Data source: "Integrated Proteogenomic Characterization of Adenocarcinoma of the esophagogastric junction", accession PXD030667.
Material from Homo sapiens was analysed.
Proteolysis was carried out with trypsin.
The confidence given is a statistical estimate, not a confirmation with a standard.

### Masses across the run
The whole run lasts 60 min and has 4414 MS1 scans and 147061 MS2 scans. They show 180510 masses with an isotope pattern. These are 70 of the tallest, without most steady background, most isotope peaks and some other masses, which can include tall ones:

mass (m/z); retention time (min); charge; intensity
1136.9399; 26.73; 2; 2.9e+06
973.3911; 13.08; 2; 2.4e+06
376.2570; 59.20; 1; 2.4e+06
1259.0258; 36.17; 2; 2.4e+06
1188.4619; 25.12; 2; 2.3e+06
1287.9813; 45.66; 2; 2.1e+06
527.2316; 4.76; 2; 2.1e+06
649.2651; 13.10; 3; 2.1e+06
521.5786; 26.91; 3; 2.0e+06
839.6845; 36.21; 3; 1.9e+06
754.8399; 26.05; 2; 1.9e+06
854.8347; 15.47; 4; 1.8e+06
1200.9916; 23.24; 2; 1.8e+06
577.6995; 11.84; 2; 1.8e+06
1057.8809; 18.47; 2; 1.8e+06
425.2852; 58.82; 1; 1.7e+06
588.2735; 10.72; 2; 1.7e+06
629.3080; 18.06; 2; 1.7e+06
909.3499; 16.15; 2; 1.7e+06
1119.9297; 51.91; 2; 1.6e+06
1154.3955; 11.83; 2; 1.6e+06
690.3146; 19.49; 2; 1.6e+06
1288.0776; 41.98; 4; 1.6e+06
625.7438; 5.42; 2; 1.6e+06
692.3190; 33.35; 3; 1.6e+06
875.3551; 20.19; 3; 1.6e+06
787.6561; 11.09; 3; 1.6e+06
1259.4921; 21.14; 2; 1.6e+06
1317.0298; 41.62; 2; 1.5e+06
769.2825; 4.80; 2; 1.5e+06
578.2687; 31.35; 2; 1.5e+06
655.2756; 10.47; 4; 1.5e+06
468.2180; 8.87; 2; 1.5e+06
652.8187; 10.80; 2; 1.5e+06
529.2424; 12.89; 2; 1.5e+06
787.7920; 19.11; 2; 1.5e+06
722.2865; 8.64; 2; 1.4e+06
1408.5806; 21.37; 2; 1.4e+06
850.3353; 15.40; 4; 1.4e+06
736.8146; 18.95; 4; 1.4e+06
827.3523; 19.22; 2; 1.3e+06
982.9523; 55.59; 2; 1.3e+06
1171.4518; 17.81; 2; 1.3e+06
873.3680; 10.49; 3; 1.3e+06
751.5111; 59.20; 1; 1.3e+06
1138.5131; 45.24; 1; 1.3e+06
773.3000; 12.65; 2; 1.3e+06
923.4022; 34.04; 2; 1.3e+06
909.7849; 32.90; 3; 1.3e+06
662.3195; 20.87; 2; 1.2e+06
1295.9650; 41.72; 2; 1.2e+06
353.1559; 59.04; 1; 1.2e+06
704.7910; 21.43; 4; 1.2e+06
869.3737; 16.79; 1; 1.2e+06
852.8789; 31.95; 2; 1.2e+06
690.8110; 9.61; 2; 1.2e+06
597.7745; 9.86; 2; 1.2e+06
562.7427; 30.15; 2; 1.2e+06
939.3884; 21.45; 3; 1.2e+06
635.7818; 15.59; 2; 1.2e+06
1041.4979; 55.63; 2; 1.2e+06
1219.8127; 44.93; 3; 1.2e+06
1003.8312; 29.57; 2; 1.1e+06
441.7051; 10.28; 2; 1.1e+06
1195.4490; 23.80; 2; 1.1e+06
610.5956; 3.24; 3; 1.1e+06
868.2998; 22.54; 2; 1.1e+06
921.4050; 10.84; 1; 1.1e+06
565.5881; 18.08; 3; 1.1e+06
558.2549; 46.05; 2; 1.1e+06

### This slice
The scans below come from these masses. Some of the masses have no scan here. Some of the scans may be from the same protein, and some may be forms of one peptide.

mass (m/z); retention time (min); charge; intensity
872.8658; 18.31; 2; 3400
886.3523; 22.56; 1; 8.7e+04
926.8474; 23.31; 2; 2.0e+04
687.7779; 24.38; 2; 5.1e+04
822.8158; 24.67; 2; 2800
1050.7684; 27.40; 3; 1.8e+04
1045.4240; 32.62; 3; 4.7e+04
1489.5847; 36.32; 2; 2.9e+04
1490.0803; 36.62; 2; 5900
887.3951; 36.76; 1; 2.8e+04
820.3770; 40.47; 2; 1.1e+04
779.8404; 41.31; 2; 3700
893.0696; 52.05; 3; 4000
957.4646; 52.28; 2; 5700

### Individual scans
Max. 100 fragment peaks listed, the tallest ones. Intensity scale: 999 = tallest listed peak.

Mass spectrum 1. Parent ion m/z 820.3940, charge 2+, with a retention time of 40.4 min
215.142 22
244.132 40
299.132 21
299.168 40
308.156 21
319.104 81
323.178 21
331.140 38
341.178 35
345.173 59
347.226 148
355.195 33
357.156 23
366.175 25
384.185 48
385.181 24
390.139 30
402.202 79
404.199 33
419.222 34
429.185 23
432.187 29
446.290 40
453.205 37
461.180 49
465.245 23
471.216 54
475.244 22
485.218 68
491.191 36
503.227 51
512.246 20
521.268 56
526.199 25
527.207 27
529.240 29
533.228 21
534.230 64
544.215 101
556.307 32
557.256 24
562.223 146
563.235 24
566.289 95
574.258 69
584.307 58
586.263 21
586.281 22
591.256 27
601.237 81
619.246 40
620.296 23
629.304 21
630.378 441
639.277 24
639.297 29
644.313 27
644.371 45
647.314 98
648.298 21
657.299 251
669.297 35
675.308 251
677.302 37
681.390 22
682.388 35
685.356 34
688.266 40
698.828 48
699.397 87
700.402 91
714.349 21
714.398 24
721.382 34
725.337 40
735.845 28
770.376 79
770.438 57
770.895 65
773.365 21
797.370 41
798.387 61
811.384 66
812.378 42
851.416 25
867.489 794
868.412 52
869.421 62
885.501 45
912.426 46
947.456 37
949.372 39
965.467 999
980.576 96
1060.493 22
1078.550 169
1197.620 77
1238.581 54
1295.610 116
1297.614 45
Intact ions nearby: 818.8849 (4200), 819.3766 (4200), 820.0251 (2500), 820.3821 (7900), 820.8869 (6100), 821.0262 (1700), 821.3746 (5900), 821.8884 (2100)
Assignment: TAATGC[Carbamidomethyl]LPAS[Phospho]PSVSLK
Chance of being right: 0.99
Protein: Ectoderm-neural cortex protein 1 (ENC1, O14682)
Assignments: b3 = 244.13; int. TGC[Carbamidomethyl] = 319.10; int. GC[Carbamidomethyl]L = 331.14; b4 = 345.17; y3 = 347.23; b5-H2O = 384.19; int. ATGC[Carbamidomethyl] = 390.14; b5 = 402.20; int. TGC[Carbamidomethyl]L = 432.19; y4 = 446.29; a6 = 534.23; b6-H2O = 544.22; b6 = 562.22; int. PAS[Phospho]PSV = 619.25; y6 = 630.38; y12-H2O^2+ = 639.30; a7 = 647.31; y12^2+ = 648.30; b7-H2O = 657.30; b7 = 675.31; y14-H3PO4^2+ = 685.36; y13^2+ = 698.83; y7-H3PO4 = 699.40; y14-H2O^2+ = 725.34; y8-H3PO4 = 770.44; y7 = 797.37; p-H2O^2+ = 811.38; y9-H3PO4 = 867.49; y8 = 868.41; b10-H3PO4 = 912.43; y9-H2O = 947.46; y9 = 965.47; y10-H3PO4 = 980.58; y10 = 1078.55; y12-H3PO4 = 1197.62; y11 = 1238.58; y12 = 1295.61

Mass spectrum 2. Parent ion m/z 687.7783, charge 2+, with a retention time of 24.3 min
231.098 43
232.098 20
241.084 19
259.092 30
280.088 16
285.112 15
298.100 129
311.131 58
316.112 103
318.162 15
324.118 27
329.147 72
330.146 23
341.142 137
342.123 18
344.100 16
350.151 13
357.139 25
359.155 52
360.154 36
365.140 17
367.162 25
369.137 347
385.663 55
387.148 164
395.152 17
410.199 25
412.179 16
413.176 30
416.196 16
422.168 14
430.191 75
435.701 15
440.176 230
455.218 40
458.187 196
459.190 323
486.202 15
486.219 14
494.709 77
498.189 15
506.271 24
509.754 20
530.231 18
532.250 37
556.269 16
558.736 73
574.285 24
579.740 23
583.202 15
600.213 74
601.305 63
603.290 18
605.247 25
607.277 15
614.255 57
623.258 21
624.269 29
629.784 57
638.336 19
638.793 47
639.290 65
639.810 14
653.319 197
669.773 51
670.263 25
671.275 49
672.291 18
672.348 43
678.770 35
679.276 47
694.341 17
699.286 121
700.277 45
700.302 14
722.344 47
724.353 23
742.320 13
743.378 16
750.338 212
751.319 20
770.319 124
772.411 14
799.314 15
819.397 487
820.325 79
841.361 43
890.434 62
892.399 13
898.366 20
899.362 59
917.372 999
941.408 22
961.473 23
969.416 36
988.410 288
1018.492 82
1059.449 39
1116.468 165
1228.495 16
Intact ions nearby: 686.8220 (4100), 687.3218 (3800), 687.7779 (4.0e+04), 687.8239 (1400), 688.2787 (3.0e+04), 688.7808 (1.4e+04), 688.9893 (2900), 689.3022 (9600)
Assignment: EEGAAPS[Phospho]PTHVAE
Chance of being right: 0.99
Protein: Sorting nexin-15 (SNX15, Q9NRS6)
Assignments: a2 = 231.10; b2-H2O = 241.08; b2 = 259.09; b3-H2O = 298.10; b3 = 316.11; y3 = 318.16; int. EGAA = 329.15; a4 = 359.16; b4-H2O = 369.14; b4 = 387.15; y8-H3PO4^2+ = 410.20; a5 = 430.19; b5-H2O = 440.18; y4 = 455.22; b5 = 458.19; y8^2+ = 459.19; y9^2+ = 494.71; int. PTHVA = 506.27; y11-H3PO4^2+ = 509.75; y10^2+ = 530.23; y5 = 556.27; y11^2+ = 558.74; int. PS[Phospho]PTH = 600.21; b12-H2O^2+ = 605.25; b12^2+ = 614.26; y12^2+ = 623.26; b7-H3PO4 = 624.27; p-H3PO4^2+ = 638.79; p-H3PO4^2+ iso1 = 639.29; y6 = 653.32; p-H2O^2+ = 678.77; p-NH3^2+ = 679.28; int. PS[Phospho]PTHV = 699.29; y7-H3PO4 = 722.34; y8-H3PO4 = 819.40; y7 = 820.33; y9-H3PO4 = 890.43; y8-H2O = 899.36; y8 = 917.37; y10-H3PO4 = 961.47; y9 = 988.41; y11-H3PO4 = 1018.49; y10 = 1059.45; y11 = 1116.47

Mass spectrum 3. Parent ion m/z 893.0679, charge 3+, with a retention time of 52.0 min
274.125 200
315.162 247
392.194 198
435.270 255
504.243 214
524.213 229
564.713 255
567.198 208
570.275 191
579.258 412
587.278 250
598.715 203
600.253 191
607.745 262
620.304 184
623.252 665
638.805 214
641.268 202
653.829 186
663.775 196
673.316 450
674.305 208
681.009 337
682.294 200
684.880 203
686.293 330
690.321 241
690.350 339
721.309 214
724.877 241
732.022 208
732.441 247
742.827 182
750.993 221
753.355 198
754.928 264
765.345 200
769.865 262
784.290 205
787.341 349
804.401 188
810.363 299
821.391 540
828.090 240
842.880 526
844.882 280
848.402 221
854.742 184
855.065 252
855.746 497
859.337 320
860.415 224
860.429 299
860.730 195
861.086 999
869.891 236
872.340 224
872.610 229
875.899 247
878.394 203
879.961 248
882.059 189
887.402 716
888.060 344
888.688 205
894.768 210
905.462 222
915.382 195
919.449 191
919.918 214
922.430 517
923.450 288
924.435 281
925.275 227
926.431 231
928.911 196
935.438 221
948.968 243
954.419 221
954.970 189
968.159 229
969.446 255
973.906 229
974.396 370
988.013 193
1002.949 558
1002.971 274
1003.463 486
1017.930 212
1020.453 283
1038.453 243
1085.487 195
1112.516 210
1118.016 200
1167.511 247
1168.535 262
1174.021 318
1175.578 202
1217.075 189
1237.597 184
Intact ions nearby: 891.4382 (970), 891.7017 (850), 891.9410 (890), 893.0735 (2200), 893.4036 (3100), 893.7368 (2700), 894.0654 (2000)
Assignment: not identified

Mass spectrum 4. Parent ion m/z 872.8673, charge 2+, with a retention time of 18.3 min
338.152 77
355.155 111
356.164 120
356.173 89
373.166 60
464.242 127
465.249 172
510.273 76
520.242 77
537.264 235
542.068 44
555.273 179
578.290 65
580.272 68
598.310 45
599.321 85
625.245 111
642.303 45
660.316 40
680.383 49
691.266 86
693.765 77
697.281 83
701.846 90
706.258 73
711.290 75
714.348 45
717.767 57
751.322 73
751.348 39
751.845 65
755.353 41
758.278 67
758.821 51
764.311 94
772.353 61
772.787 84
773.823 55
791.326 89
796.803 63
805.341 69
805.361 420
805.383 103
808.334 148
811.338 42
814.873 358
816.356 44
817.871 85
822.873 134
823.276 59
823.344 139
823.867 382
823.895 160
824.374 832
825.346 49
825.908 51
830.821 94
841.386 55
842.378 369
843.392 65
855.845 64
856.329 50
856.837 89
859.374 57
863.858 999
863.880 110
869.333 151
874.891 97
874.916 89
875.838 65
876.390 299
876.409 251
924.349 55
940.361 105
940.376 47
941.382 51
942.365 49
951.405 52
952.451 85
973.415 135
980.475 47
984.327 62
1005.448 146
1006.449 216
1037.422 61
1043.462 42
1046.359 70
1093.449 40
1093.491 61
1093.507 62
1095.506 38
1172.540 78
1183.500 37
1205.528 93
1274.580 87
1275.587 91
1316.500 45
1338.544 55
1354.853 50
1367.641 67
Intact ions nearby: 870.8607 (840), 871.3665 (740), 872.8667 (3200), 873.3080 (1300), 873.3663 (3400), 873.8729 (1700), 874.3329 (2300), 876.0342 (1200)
Assignment: EDKSLS[Phospho]EAPEDTSTR
Chance of being right: 0.50
Next best: EDKS[Phospho]LSEAPEDTSTR (0.45)
The peaks do not settle the modification site.
Protein: Eukaryotic translation initiation factor 2D (EIF2D, P41214)
Assignments (top candidate): b3-H2O = 355.16; b3 = 373.17; y4 = 464.24; b5-H2O = 555.27; b6-H3PO4 = 642.30; y13-H3PO4^2+ = 701.85; y7 = 805.36; y14^2+ = 808.33; p-H3PO4^2+ = 823.87; b8-H3PO4 = 842.38; y8-NH3 = 859.37; p-H2O^2+ = 863.86; b7 = 869.33; y8 = 876.41; b8 = 940.36; y9 = 1005.45; b9 = 1037.42; b11-H3PO4 = 1183.50; y12-H3PO4 = 1274.58; y12-H3PO4 iso1 = 1275.59

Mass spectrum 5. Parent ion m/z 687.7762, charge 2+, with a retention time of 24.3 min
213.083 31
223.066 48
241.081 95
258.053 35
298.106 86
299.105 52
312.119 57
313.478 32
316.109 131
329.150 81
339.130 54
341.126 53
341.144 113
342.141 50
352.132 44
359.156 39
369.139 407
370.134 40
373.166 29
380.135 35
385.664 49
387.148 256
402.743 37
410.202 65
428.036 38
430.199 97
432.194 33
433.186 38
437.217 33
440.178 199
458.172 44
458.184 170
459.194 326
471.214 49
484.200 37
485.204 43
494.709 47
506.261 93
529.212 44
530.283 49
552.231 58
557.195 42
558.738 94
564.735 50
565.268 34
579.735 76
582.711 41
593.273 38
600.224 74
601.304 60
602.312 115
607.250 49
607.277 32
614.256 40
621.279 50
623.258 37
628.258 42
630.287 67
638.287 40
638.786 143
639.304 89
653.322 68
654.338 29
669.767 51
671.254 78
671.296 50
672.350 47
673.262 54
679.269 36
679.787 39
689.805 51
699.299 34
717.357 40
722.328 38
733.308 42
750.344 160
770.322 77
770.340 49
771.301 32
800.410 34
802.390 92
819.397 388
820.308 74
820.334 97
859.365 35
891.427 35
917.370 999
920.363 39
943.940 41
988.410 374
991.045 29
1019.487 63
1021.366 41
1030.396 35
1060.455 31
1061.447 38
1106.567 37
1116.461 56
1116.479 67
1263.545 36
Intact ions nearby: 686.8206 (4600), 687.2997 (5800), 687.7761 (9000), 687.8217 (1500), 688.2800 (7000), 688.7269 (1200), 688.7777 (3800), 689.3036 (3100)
Same precursor as scan 2 and at about the same time. Recurring here: that scan's y7, y8, y8^2+, y9, y9^2+, y11, y11^2+ and y12^2+.
Assignment: EEGAAPS[Phospho]PTHVAE
Chance of being right: 0.99
Protein: Sorting nexin-15 (SNX15, Q9NRS6)
Assignments: b2-H2O = 241.08; b3-H2O = 298.11; b3 = 316.11; a4 = 359.16; b4-H2O = 369.14; b4 = 387.15; y8-H3PO4^2+ = 410.20; y4-H2O = 437.22; b5-H2O = 440.18; b5 = 458.18; y8^2+ = 459.19; y9^2+ = 494.71; b10^2+ = 529.21; y11^2+ = 558.74; b12-H3PO4^2+ = 565.27; b12^2+ = 614.26; y12^2+ = 623.26; p-H3PO4^2+ = 638.79; y6 = 653.32; p-NH3^2+ = 679.27; y8-H3PO4 = 819.40; y7 = 820.33; y8 = 917.37; y9 = 988.41; y11 = 1116.48

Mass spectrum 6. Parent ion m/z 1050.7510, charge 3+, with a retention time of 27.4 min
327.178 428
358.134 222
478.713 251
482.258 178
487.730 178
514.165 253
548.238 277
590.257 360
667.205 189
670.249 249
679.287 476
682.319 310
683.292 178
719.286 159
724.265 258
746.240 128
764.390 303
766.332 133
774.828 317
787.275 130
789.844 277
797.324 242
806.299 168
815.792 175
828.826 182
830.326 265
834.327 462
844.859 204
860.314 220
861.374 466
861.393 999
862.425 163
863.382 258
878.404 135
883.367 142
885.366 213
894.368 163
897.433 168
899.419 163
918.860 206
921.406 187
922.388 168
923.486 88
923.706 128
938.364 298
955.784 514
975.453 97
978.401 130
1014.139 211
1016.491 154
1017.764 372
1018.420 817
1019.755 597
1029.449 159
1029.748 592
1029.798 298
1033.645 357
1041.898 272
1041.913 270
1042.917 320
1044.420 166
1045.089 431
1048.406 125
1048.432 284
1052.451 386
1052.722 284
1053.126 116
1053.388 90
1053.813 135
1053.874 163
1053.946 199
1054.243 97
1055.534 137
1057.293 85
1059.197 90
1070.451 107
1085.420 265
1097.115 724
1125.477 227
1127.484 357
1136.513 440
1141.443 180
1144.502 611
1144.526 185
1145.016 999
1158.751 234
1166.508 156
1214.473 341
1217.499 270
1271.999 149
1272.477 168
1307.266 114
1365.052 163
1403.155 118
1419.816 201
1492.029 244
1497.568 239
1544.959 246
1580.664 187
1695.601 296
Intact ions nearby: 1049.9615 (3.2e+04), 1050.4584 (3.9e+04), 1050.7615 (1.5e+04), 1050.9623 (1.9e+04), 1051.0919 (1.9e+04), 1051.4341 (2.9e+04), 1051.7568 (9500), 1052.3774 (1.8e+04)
Assignment: RTS[Phospho]PSDGAM[Oxidation]ANYESTEVMGDGESAHDSPR
Chance of being right: 0.75
Next best: RT[Phospho]SPSDGAM[Oxidation]ANYESTEVMGDGESAHDSPR (0.10)
The peaks do not settle the modification site.
Protein: Isoform 2 of GTPase-activating protein and VPS9 domain-containing protein 1 (GAPVD1, Q14C86-2) (or a close relative)
Assignments (top candidate): b3-H3PO4 = 327.18; y13^2+ = 679.29; y6 = 682.32; b6 = 724.27; b8-H2O = 834.33; b17-NH3^2+ = 938.36; p-NH3^3+ = 1045.09; y10-H2O = 1052.45; b10-NH3 = 1053.39; y10 = 1070.45; y11 = 1127.48; y21-NH3^2+ = 1141.44; y28^2+ = 1497.57

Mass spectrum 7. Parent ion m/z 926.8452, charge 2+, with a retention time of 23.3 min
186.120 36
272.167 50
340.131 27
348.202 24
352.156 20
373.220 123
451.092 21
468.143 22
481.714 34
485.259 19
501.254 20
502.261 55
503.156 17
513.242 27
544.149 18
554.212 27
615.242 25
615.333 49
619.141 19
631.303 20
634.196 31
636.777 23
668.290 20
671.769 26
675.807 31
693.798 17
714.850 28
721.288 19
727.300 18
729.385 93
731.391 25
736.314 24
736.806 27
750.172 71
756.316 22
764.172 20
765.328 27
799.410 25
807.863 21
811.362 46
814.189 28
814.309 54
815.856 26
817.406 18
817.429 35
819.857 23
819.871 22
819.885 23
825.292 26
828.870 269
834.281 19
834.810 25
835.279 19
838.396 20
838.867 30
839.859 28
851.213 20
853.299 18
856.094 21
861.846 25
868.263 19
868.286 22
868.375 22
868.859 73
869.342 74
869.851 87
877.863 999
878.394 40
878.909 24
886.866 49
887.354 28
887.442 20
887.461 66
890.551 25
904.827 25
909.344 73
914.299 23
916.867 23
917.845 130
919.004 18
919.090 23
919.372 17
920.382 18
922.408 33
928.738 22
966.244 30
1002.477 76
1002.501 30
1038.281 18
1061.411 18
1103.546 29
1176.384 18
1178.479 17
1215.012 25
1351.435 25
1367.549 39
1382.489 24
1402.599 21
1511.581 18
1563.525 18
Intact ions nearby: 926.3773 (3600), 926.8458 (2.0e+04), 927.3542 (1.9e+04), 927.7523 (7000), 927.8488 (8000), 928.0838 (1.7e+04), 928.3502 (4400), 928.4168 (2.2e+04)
Assignment: KGS[Phospho]DS[Phospho]DTDASNLETPR
Chance of being right: 0.95
Protein: Transcription factor Sp9 (SP9, P0CG40)
Assignments: b2 = 186.12; y2 = 272.17; y3 = 373.22; b4 = 468.14; y4 = 502.26; y5 = 615.33; y6 = 729.39; b6 = 750.17; y7-NH3 = 799.41; y14-H2O^2+ = 825.29; y14^2+ = 834.28; b7 = 851.21; b8-H3PO4 = 868.26; p-H3PO4^2+ = 877.86; y8 = 887.46; p-H2O^2+ = 917.85; b8 = 966.24; y9 = 1002.48; y10 = 1103.55; b12 = 1351.44; y12-H2O = 1367.55; b13-H3PO4 = 1382.49; y13-H3PO4 = 1402.60; b14-H2O = 1563.53

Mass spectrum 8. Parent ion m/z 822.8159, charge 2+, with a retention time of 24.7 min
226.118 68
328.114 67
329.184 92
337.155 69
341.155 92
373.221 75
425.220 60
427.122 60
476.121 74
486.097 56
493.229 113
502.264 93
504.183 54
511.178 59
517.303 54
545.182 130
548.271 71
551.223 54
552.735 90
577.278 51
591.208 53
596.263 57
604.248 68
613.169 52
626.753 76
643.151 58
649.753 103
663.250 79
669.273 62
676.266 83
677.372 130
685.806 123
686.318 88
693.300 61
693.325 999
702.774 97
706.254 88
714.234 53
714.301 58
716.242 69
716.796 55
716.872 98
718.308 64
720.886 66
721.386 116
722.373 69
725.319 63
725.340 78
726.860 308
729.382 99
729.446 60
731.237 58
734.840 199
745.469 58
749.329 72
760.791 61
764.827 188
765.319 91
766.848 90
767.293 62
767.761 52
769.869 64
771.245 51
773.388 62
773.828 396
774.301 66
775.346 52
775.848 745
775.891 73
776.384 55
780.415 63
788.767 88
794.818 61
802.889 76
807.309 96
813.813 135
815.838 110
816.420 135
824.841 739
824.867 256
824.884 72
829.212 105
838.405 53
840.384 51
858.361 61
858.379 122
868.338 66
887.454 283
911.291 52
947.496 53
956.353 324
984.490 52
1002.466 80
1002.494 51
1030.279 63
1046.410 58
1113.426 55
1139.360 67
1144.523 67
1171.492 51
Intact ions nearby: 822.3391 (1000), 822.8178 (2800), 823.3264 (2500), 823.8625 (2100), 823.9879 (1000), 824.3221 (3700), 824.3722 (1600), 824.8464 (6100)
Against scan 7, this peptide measures about 208.06 Da lighter. Shared peaks include that scan's y3, y4, y6, y8 and y9. Moved by the same mass: scan 7's b7 to 643.15 (b6 here).
Assignment: GSDS[Phospho]DTDASNLETPR
Chance of being right: 0.55
Next best: GSDSDT[Phospho]DASNLETPR (0.20); GS[Phospho]DSDTDASNLETPR (0.20)
The peaks do not settle the modification site.
Protein: Transcription factor Sp9 (SP9, P0CG40)
Assignments (top candidate): y3 = 373.22; y9-NH3^2+ = 493.23; y4 = 502.26; b6-H3PO4 = 545.18; b6 = 643.15; y6 = 729.38; b8-H3PO4 = 731.24; p-H3PO4^2+ = 773.83; p-H2O^2+ = 813.81; y7 = 816.42; b8 = 829.21; y8 = 887.45; y9-H2O = 984.49; y9 = 1002.49; b10 = 1030.28

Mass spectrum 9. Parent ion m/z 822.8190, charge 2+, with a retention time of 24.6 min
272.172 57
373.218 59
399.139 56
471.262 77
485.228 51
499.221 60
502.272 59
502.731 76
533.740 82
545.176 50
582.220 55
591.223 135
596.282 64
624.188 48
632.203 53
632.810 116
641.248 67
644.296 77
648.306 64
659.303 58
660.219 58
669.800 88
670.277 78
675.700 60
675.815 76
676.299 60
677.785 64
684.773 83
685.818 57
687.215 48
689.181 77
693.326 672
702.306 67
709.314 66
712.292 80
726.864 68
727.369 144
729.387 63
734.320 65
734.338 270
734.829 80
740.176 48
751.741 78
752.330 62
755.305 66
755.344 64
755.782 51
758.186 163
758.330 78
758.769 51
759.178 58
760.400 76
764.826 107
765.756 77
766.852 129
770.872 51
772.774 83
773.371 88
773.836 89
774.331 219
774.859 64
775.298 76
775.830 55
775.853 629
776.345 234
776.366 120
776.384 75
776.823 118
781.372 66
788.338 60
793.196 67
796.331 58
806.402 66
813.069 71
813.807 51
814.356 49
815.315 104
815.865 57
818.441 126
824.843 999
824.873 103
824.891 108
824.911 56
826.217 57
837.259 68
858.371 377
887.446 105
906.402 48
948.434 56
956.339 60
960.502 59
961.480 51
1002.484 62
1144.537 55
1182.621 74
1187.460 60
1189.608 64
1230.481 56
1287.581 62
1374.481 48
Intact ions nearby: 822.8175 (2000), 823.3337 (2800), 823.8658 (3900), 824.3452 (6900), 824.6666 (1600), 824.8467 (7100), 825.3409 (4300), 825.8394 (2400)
Against scan 7, this peptide measures about 208.05 Da lighter. The peaks in common include that scan's y2, y3, y6, y8 and y9. Shifted by that mass: that scan's b8 to 758.19 (b7 here).
Assignment: GSDS[Phospho]DTDASNLETPR
Chance of being right: 0.55
Next best: GSDSDT[Phospho]DASNLETPR (0.30); GS[Phospho]DSDTDASNLETPR (0.05)
The peaks do not settle the modification site.
Protein: Transcription factor Sp9 (SP9, P0CG40)
Assignments (top candidate): y2 = 272.17; y3 = 373.22; y4-NH3 = 485.23; b6-H3PO4 = 545.18; y12-H3PO4^2+ = 644.30; b7-H3PO4 = 660.22; y12-NH3^2+ = 684.77; y6 = 729.39; b7-H2O = 740.18; b7 = 758.19; p-H3PO4^2+ = 773.84; p-H2O^2+ = 813.81; y8 = 887.45; y9 = 1002.48; y12-H3PO4 = 1287.58

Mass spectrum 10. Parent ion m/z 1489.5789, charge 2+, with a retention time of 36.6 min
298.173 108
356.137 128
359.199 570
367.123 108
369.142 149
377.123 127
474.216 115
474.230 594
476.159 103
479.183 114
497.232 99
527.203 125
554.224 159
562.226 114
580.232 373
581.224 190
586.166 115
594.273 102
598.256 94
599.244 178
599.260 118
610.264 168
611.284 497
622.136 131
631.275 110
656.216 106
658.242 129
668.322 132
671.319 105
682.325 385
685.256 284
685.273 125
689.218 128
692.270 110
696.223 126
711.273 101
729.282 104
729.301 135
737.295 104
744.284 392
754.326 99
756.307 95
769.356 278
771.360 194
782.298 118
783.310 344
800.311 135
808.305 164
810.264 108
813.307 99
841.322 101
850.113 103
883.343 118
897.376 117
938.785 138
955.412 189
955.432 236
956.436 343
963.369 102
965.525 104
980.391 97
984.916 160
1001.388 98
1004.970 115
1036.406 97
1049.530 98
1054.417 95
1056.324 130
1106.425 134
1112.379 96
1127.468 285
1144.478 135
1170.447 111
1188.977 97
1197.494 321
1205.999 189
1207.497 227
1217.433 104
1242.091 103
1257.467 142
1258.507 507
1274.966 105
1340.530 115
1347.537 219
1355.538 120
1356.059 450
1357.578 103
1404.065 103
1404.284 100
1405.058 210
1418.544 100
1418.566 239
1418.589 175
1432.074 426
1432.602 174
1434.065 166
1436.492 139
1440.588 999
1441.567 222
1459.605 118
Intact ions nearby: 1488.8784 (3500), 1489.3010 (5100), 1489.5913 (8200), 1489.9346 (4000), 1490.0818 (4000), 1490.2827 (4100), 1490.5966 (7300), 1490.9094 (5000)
Assignment: TS[Phospho]PSDGAMANYESTEVMGDGESAHDSPR
Chance of being right: 0.70
Next best: T[Phospho]SPSDGAMANYESTEVMGDGESAHDSPR (0.15); TSPS[Phospho]DGAMANYESTEVMGDGESAHDSPR (0.15)
The peaks do not settle the modification site.
Protein: Isoform 2 of GTPase-activating protein and VPS9 domain-containing protein 1 (GAPVD1, Q14C86-2) (or a close relative)
Assignments (top candidate): y3 = 359.20; y4 = 474.23; b6-H3PO4 = 527.20; y5 = 611.28; y6 = 682.33; b7 = 696.22; b8-H3PO4 = 729.28; y7 = 769.36; y11 = 1127.47; y23^2+ = 1206.00; y12 = 1258.51; y26^2+ = 1355.54; y13 = 1357.58; p-H3PO4^2+ = 1440.59

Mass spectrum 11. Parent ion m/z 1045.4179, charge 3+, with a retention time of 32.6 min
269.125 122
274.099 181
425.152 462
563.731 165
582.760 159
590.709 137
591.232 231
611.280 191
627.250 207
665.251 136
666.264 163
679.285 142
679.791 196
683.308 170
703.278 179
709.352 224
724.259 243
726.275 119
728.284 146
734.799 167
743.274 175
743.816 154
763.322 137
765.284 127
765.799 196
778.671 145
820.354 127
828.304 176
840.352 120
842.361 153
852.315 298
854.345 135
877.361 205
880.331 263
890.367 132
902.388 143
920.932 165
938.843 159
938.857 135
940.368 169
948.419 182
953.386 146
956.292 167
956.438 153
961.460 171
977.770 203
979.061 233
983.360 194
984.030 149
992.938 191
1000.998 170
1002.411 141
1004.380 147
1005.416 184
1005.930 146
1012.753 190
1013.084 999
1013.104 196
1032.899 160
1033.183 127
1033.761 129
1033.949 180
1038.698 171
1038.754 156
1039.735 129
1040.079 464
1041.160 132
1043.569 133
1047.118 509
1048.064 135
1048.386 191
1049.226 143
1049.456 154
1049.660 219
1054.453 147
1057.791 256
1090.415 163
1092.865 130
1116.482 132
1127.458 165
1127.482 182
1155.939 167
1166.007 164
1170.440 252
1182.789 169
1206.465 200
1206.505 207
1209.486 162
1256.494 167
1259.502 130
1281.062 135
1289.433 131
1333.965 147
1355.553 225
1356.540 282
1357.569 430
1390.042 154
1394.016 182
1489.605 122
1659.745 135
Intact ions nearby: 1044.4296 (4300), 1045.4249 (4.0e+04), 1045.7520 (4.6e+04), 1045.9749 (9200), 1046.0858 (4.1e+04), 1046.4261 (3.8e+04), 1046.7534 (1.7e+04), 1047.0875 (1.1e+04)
Assignment: RTS[Phospho]PSDGAMANYESTEVMGDGESAHDSPR
Chance of being right: 0.80
Next best: RT[Phospho]SPSDGAMANYESTEVMGDGESAHDSPR (0.10); RTSPS[Phospho]DGAMANYESTEVMGDGESAHDSPR (0.05)
The peaks do not settle the modification site.
Protein: Isoform 2 of GTPase-activating protein and VPS9 domain-containing protein 1 (GAPVD1, Q14C86-2) (or a close relative)
Assignments (top candidate): b3 = 425.15; b5-H2O = 591.23; y5 = 611.28; b12^2+ = 666.26; y13^2+ = 679.29; y13^2+ iso1 = 679.79; b7-H3PO4 = 683.31; b6 = 724.26; y14-H2O^2+ = 734.80; y14^2+ = 743.82; b14-H2O^2+ = 765.28; b16-H3PO4^2+ = 840.35; b8 = 852.32; b16-H2O^2+ = 880.33; y17^2+ = 902.39; b17^2+ = 938.86; b10-H3PO4 = 956.44; b9 = 983.36; b18^2+ = 1004.38; p-H3PO4^3+ = 1012.75; b19^2+ = 1032.90; p-NH3^3+ = 1039.74; b20^2+ = 1090.42; y11 = 1127.48; y26^2+ = 1355.55; y13 = 1357.57; y27-H3PO4^2+ = 1390.04; y28^2+ = 1489.61

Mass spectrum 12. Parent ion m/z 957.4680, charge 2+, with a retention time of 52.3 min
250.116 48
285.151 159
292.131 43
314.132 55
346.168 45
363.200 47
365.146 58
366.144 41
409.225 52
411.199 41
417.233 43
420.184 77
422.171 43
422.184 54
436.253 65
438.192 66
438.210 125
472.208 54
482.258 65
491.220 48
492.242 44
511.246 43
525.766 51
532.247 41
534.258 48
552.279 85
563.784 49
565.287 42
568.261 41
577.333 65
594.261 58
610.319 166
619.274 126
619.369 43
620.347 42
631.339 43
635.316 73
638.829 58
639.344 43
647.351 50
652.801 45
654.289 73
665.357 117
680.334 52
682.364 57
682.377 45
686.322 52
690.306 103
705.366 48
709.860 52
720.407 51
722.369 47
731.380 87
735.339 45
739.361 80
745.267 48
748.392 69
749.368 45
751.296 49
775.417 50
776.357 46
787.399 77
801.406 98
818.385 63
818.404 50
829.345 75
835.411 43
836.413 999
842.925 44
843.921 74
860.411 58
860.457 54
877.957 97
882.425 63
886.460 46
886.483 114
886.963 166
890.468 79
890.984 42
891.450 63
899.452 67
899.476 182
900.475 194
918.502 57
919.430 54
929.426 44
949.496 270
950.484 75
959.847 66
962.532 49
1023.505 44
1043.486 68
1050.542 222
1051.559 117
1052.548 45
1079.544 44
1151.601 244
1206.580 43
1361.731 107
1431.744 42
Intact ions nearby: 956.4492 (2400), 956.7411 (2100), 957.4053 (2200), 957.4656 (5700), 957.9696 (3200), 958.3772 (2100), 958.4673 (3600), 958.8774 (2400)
Assignment: IGNTS[Phospho]PLTTLPESSAFAK
Chance of being right: 0.90
Next best: IGNT[Phospho]SPLTTLPESSAFAK (0.10)
The peaks do not settle the modification site.
Protein: Transcription factor Sp9 (SP9, P0CG40)
Assignments (top candidate): b3 = 285.15; int. PES = 314.13; y4 = 436.25; b6-H3PO4 = 552.28; y6 = 610.32; int. PESSAF = 619.27; b7-H3PO4 = 665.36; y7 = 739.36; y8-H2O = 818.40; y8 = 836.41; y9 = 949.50; y10 = 1050.54; y11 = 1151.60; y13 = 1361.73

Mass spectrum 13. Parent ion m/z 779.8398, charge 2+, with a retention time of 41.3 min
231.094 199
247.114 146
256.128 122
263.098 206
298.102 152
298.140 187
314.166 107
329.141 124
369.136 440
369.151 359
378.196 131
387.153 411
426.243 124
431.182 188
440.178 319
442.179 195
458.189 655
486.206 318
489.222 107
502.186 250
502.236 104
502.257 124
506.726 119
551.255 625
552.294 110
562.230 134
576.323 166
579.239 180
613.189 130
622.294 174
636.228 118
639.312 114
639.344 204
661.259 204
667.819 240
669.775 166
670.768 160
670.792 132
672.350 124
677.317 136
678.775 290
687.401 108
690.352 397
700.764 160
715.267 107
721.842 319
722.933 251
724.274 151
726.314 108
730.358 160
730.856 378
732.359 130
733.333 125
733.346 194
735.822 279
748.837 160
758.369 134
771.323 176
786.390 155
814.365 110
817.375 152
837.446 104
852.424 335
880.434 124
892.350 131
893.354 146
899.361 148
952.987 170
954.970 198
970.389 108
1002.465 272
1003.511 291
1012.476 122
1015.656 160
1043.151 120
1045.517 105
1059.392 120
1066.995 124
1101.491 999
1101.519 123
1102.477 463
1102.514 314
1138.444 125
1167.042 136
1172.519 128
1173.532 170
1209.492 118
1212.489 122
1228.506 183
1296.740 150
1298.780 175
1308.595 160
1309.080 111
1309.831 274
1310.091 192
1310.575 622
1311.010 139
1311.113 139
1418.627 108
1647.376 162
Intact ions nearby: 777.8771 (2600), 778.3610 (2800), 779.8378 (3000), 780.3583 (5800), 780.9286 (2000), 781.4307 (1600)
Against scan 2, the neutral mass is about 184.12 Da heavier. Shared peaks include scan 2's b4 and b5. Moved by the same mass, divided by the ion's charge: scan 2's y4 to 639.34 (y6 here), y6 to 837.45 (y8 here), y8 to 1101.49 (y10 here), y8^2+ to 551.26 (y10^2+ here), y9 to 1172.52 (y11 here).
Assignment: EEGAAPS[Phospho]PTHVAELA
Chance of being right: 0.85
Protein: Sorting nexin-15 (SNX15, Q9NRS6)
Assignments: a2 = 231.09; b3-H2O = 298.10; y3-H2O = 314.17; b4-H2O = 369.14; b4 = 387.15; b5-H2O = 440.18; b5 = 458.19; y10-H3PO4^2+ = 502.26; y10^2+ = 551.26; y12^2+ = 622.29; y6 = 639.34; b13-H2O^2+ = 669.78; b13^2+ = 678.78; b14-H2O^2+ = 726.31; p-H3PO4^2+ = 730.86; p-NH3^2+ = 771.32; y8 = 837.45; y10-H3PO4 = 1003.51; y10 = 1101.49; b11-H2O = 1138.44; y11 = 1172.52; y11 iso1 = 1173.53; b12-H2O = 1209.49

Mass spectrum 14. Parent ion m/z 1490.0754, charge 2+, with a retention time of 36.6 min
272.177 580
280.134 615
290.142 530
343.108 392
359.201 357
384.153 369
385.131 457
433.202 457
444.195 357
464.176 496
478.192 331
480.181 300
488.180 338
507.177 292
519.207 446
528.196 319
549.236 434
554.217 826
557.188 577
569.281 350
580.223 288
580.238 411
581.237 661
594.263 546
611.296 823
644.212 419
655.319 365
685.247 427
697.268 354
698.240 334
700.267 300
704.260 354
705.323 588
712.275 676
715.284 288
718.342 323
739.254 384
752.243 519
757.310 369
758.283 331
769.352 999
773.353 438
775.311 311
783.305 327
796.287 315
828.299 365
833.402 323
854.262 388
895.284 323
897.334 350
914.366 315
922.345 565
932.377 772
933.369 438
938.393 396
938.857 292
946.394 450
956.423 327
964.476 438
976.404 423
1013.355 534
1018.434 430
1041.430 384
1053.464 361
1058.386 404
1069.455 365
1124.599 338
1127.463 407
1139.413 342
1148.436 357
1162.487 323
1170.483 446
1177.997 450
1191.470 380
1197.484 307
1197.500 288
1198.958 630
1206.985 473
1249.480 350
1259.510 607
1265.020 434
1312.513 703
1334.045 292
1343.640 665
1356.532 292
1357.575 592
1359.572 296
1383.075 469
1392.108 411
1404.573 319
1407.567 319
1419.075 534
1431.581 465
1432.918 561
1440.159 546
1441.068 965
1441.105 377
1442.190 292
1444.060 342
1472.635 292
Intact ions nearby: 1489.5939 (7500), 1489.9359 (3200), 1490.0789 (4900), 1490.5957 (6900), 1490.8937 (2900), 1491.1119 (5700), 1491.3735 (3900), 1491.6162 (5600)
Assignment: TS[Phospho]PSDGAMANYESTEVMGDGESAHDSPR at M+1
Chance of being right: 0.25
Next best: T[Phospho]SPSDGAMANYESTEVMGDGESAHDSPR at M+1 (0.20); TSPS[Phospho]DGAMANYESTEVMGDGESAHDSPR at M+1 (0.10)
The peaks do not settle the modification site.
Protein: Isoform 2 of GTPase-activating protein and VPS9 domain-containing protein 1 (GAPVD1, Q14C86-2) (or a close relative), if the peptide is right
Assignments (top candidate): y3 = 359.20; y5-NH3 = 594.26; y7 = 769.35; b10-H3PO4 = 914.37; y9-NH3 = 938.39; y11 = 1127.46; y23-NH3^2+ = 1197.48; y13 = 1357.58

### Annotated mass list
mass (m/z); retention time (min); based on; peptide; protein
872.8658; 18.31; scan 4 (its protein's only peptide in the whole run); EDKSLS[Phospho]EAPEDTSTR (site uncertain); EIF2D (rests on one peptide)
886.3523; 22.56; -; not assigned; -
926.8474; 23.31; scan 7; KGS[Phospho]DS[Phospho]DTDASNLETPR; SP9
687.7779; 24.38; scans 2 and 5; EEGAAPS[Phospho]PTHVAE; SNX15
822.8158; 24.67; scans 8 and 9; GSDS[Phospho]DTDASNLETPR (site uncertain); SP9
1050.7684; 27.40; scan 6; RTS[Phospho]PSDGAM[Oxidation]ANYESTEVMGDGESAHDSPR (site uncertain); GAPVD1 (or a close relative)
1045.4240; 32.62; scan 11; RTS[Phospho]PSDGAMANYESTEVMGDGESAHDSPR (site uncertain); GAPVD1 (or a close relative)
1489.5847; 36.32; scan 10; TS[Phospho]PSDGAMANYESTEVMGDGESAHDSPR (site uncertain); GAPVD1 (or a close relative)
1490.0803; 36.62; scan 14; TS[Phospho]PSDGAMANYESTEVMGDGESAHDSPR at M+1 (only a guess); GAPVD1 (or a close relative), if the peptide is right
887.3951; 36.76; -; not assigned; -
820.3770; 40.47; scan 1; TAATGC[Carbamidomethyl]LPAS[Phospho]PSVSLK; ENC1
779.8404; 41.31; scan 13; EEGAAPS[Phospho]PTHVAELA; SNX15
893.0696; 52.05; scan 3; not assigned; -
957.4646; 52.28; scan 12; IGNTS[Phospho]PLTTLPESSAFAK (site uncertain); SP9

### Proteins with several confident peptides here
- Scans 2, 5 and 13: 2 peptides of Sorting nexin-15 (SNX15, Q9NRS6). These scans cover residues 221-235 of its 342 residues.
- Scans 6, 10 and 11: 2 peptides of Isoform 2 of GTPase-activating protein and VPS9 domain-containing protein 1 (GAPVD1, Q14C86-2). These scans cover residues 1042-1070 of its 1460 residues. Each could also come from a close relative. Scan 14 may belong here too.
- Scans 7, 8, 9 and 12: 3 peptides of Transcription factor Sp9 (SP9, P0CG40). These scans cover residues 27-44 and 422-437 of its 484 residues.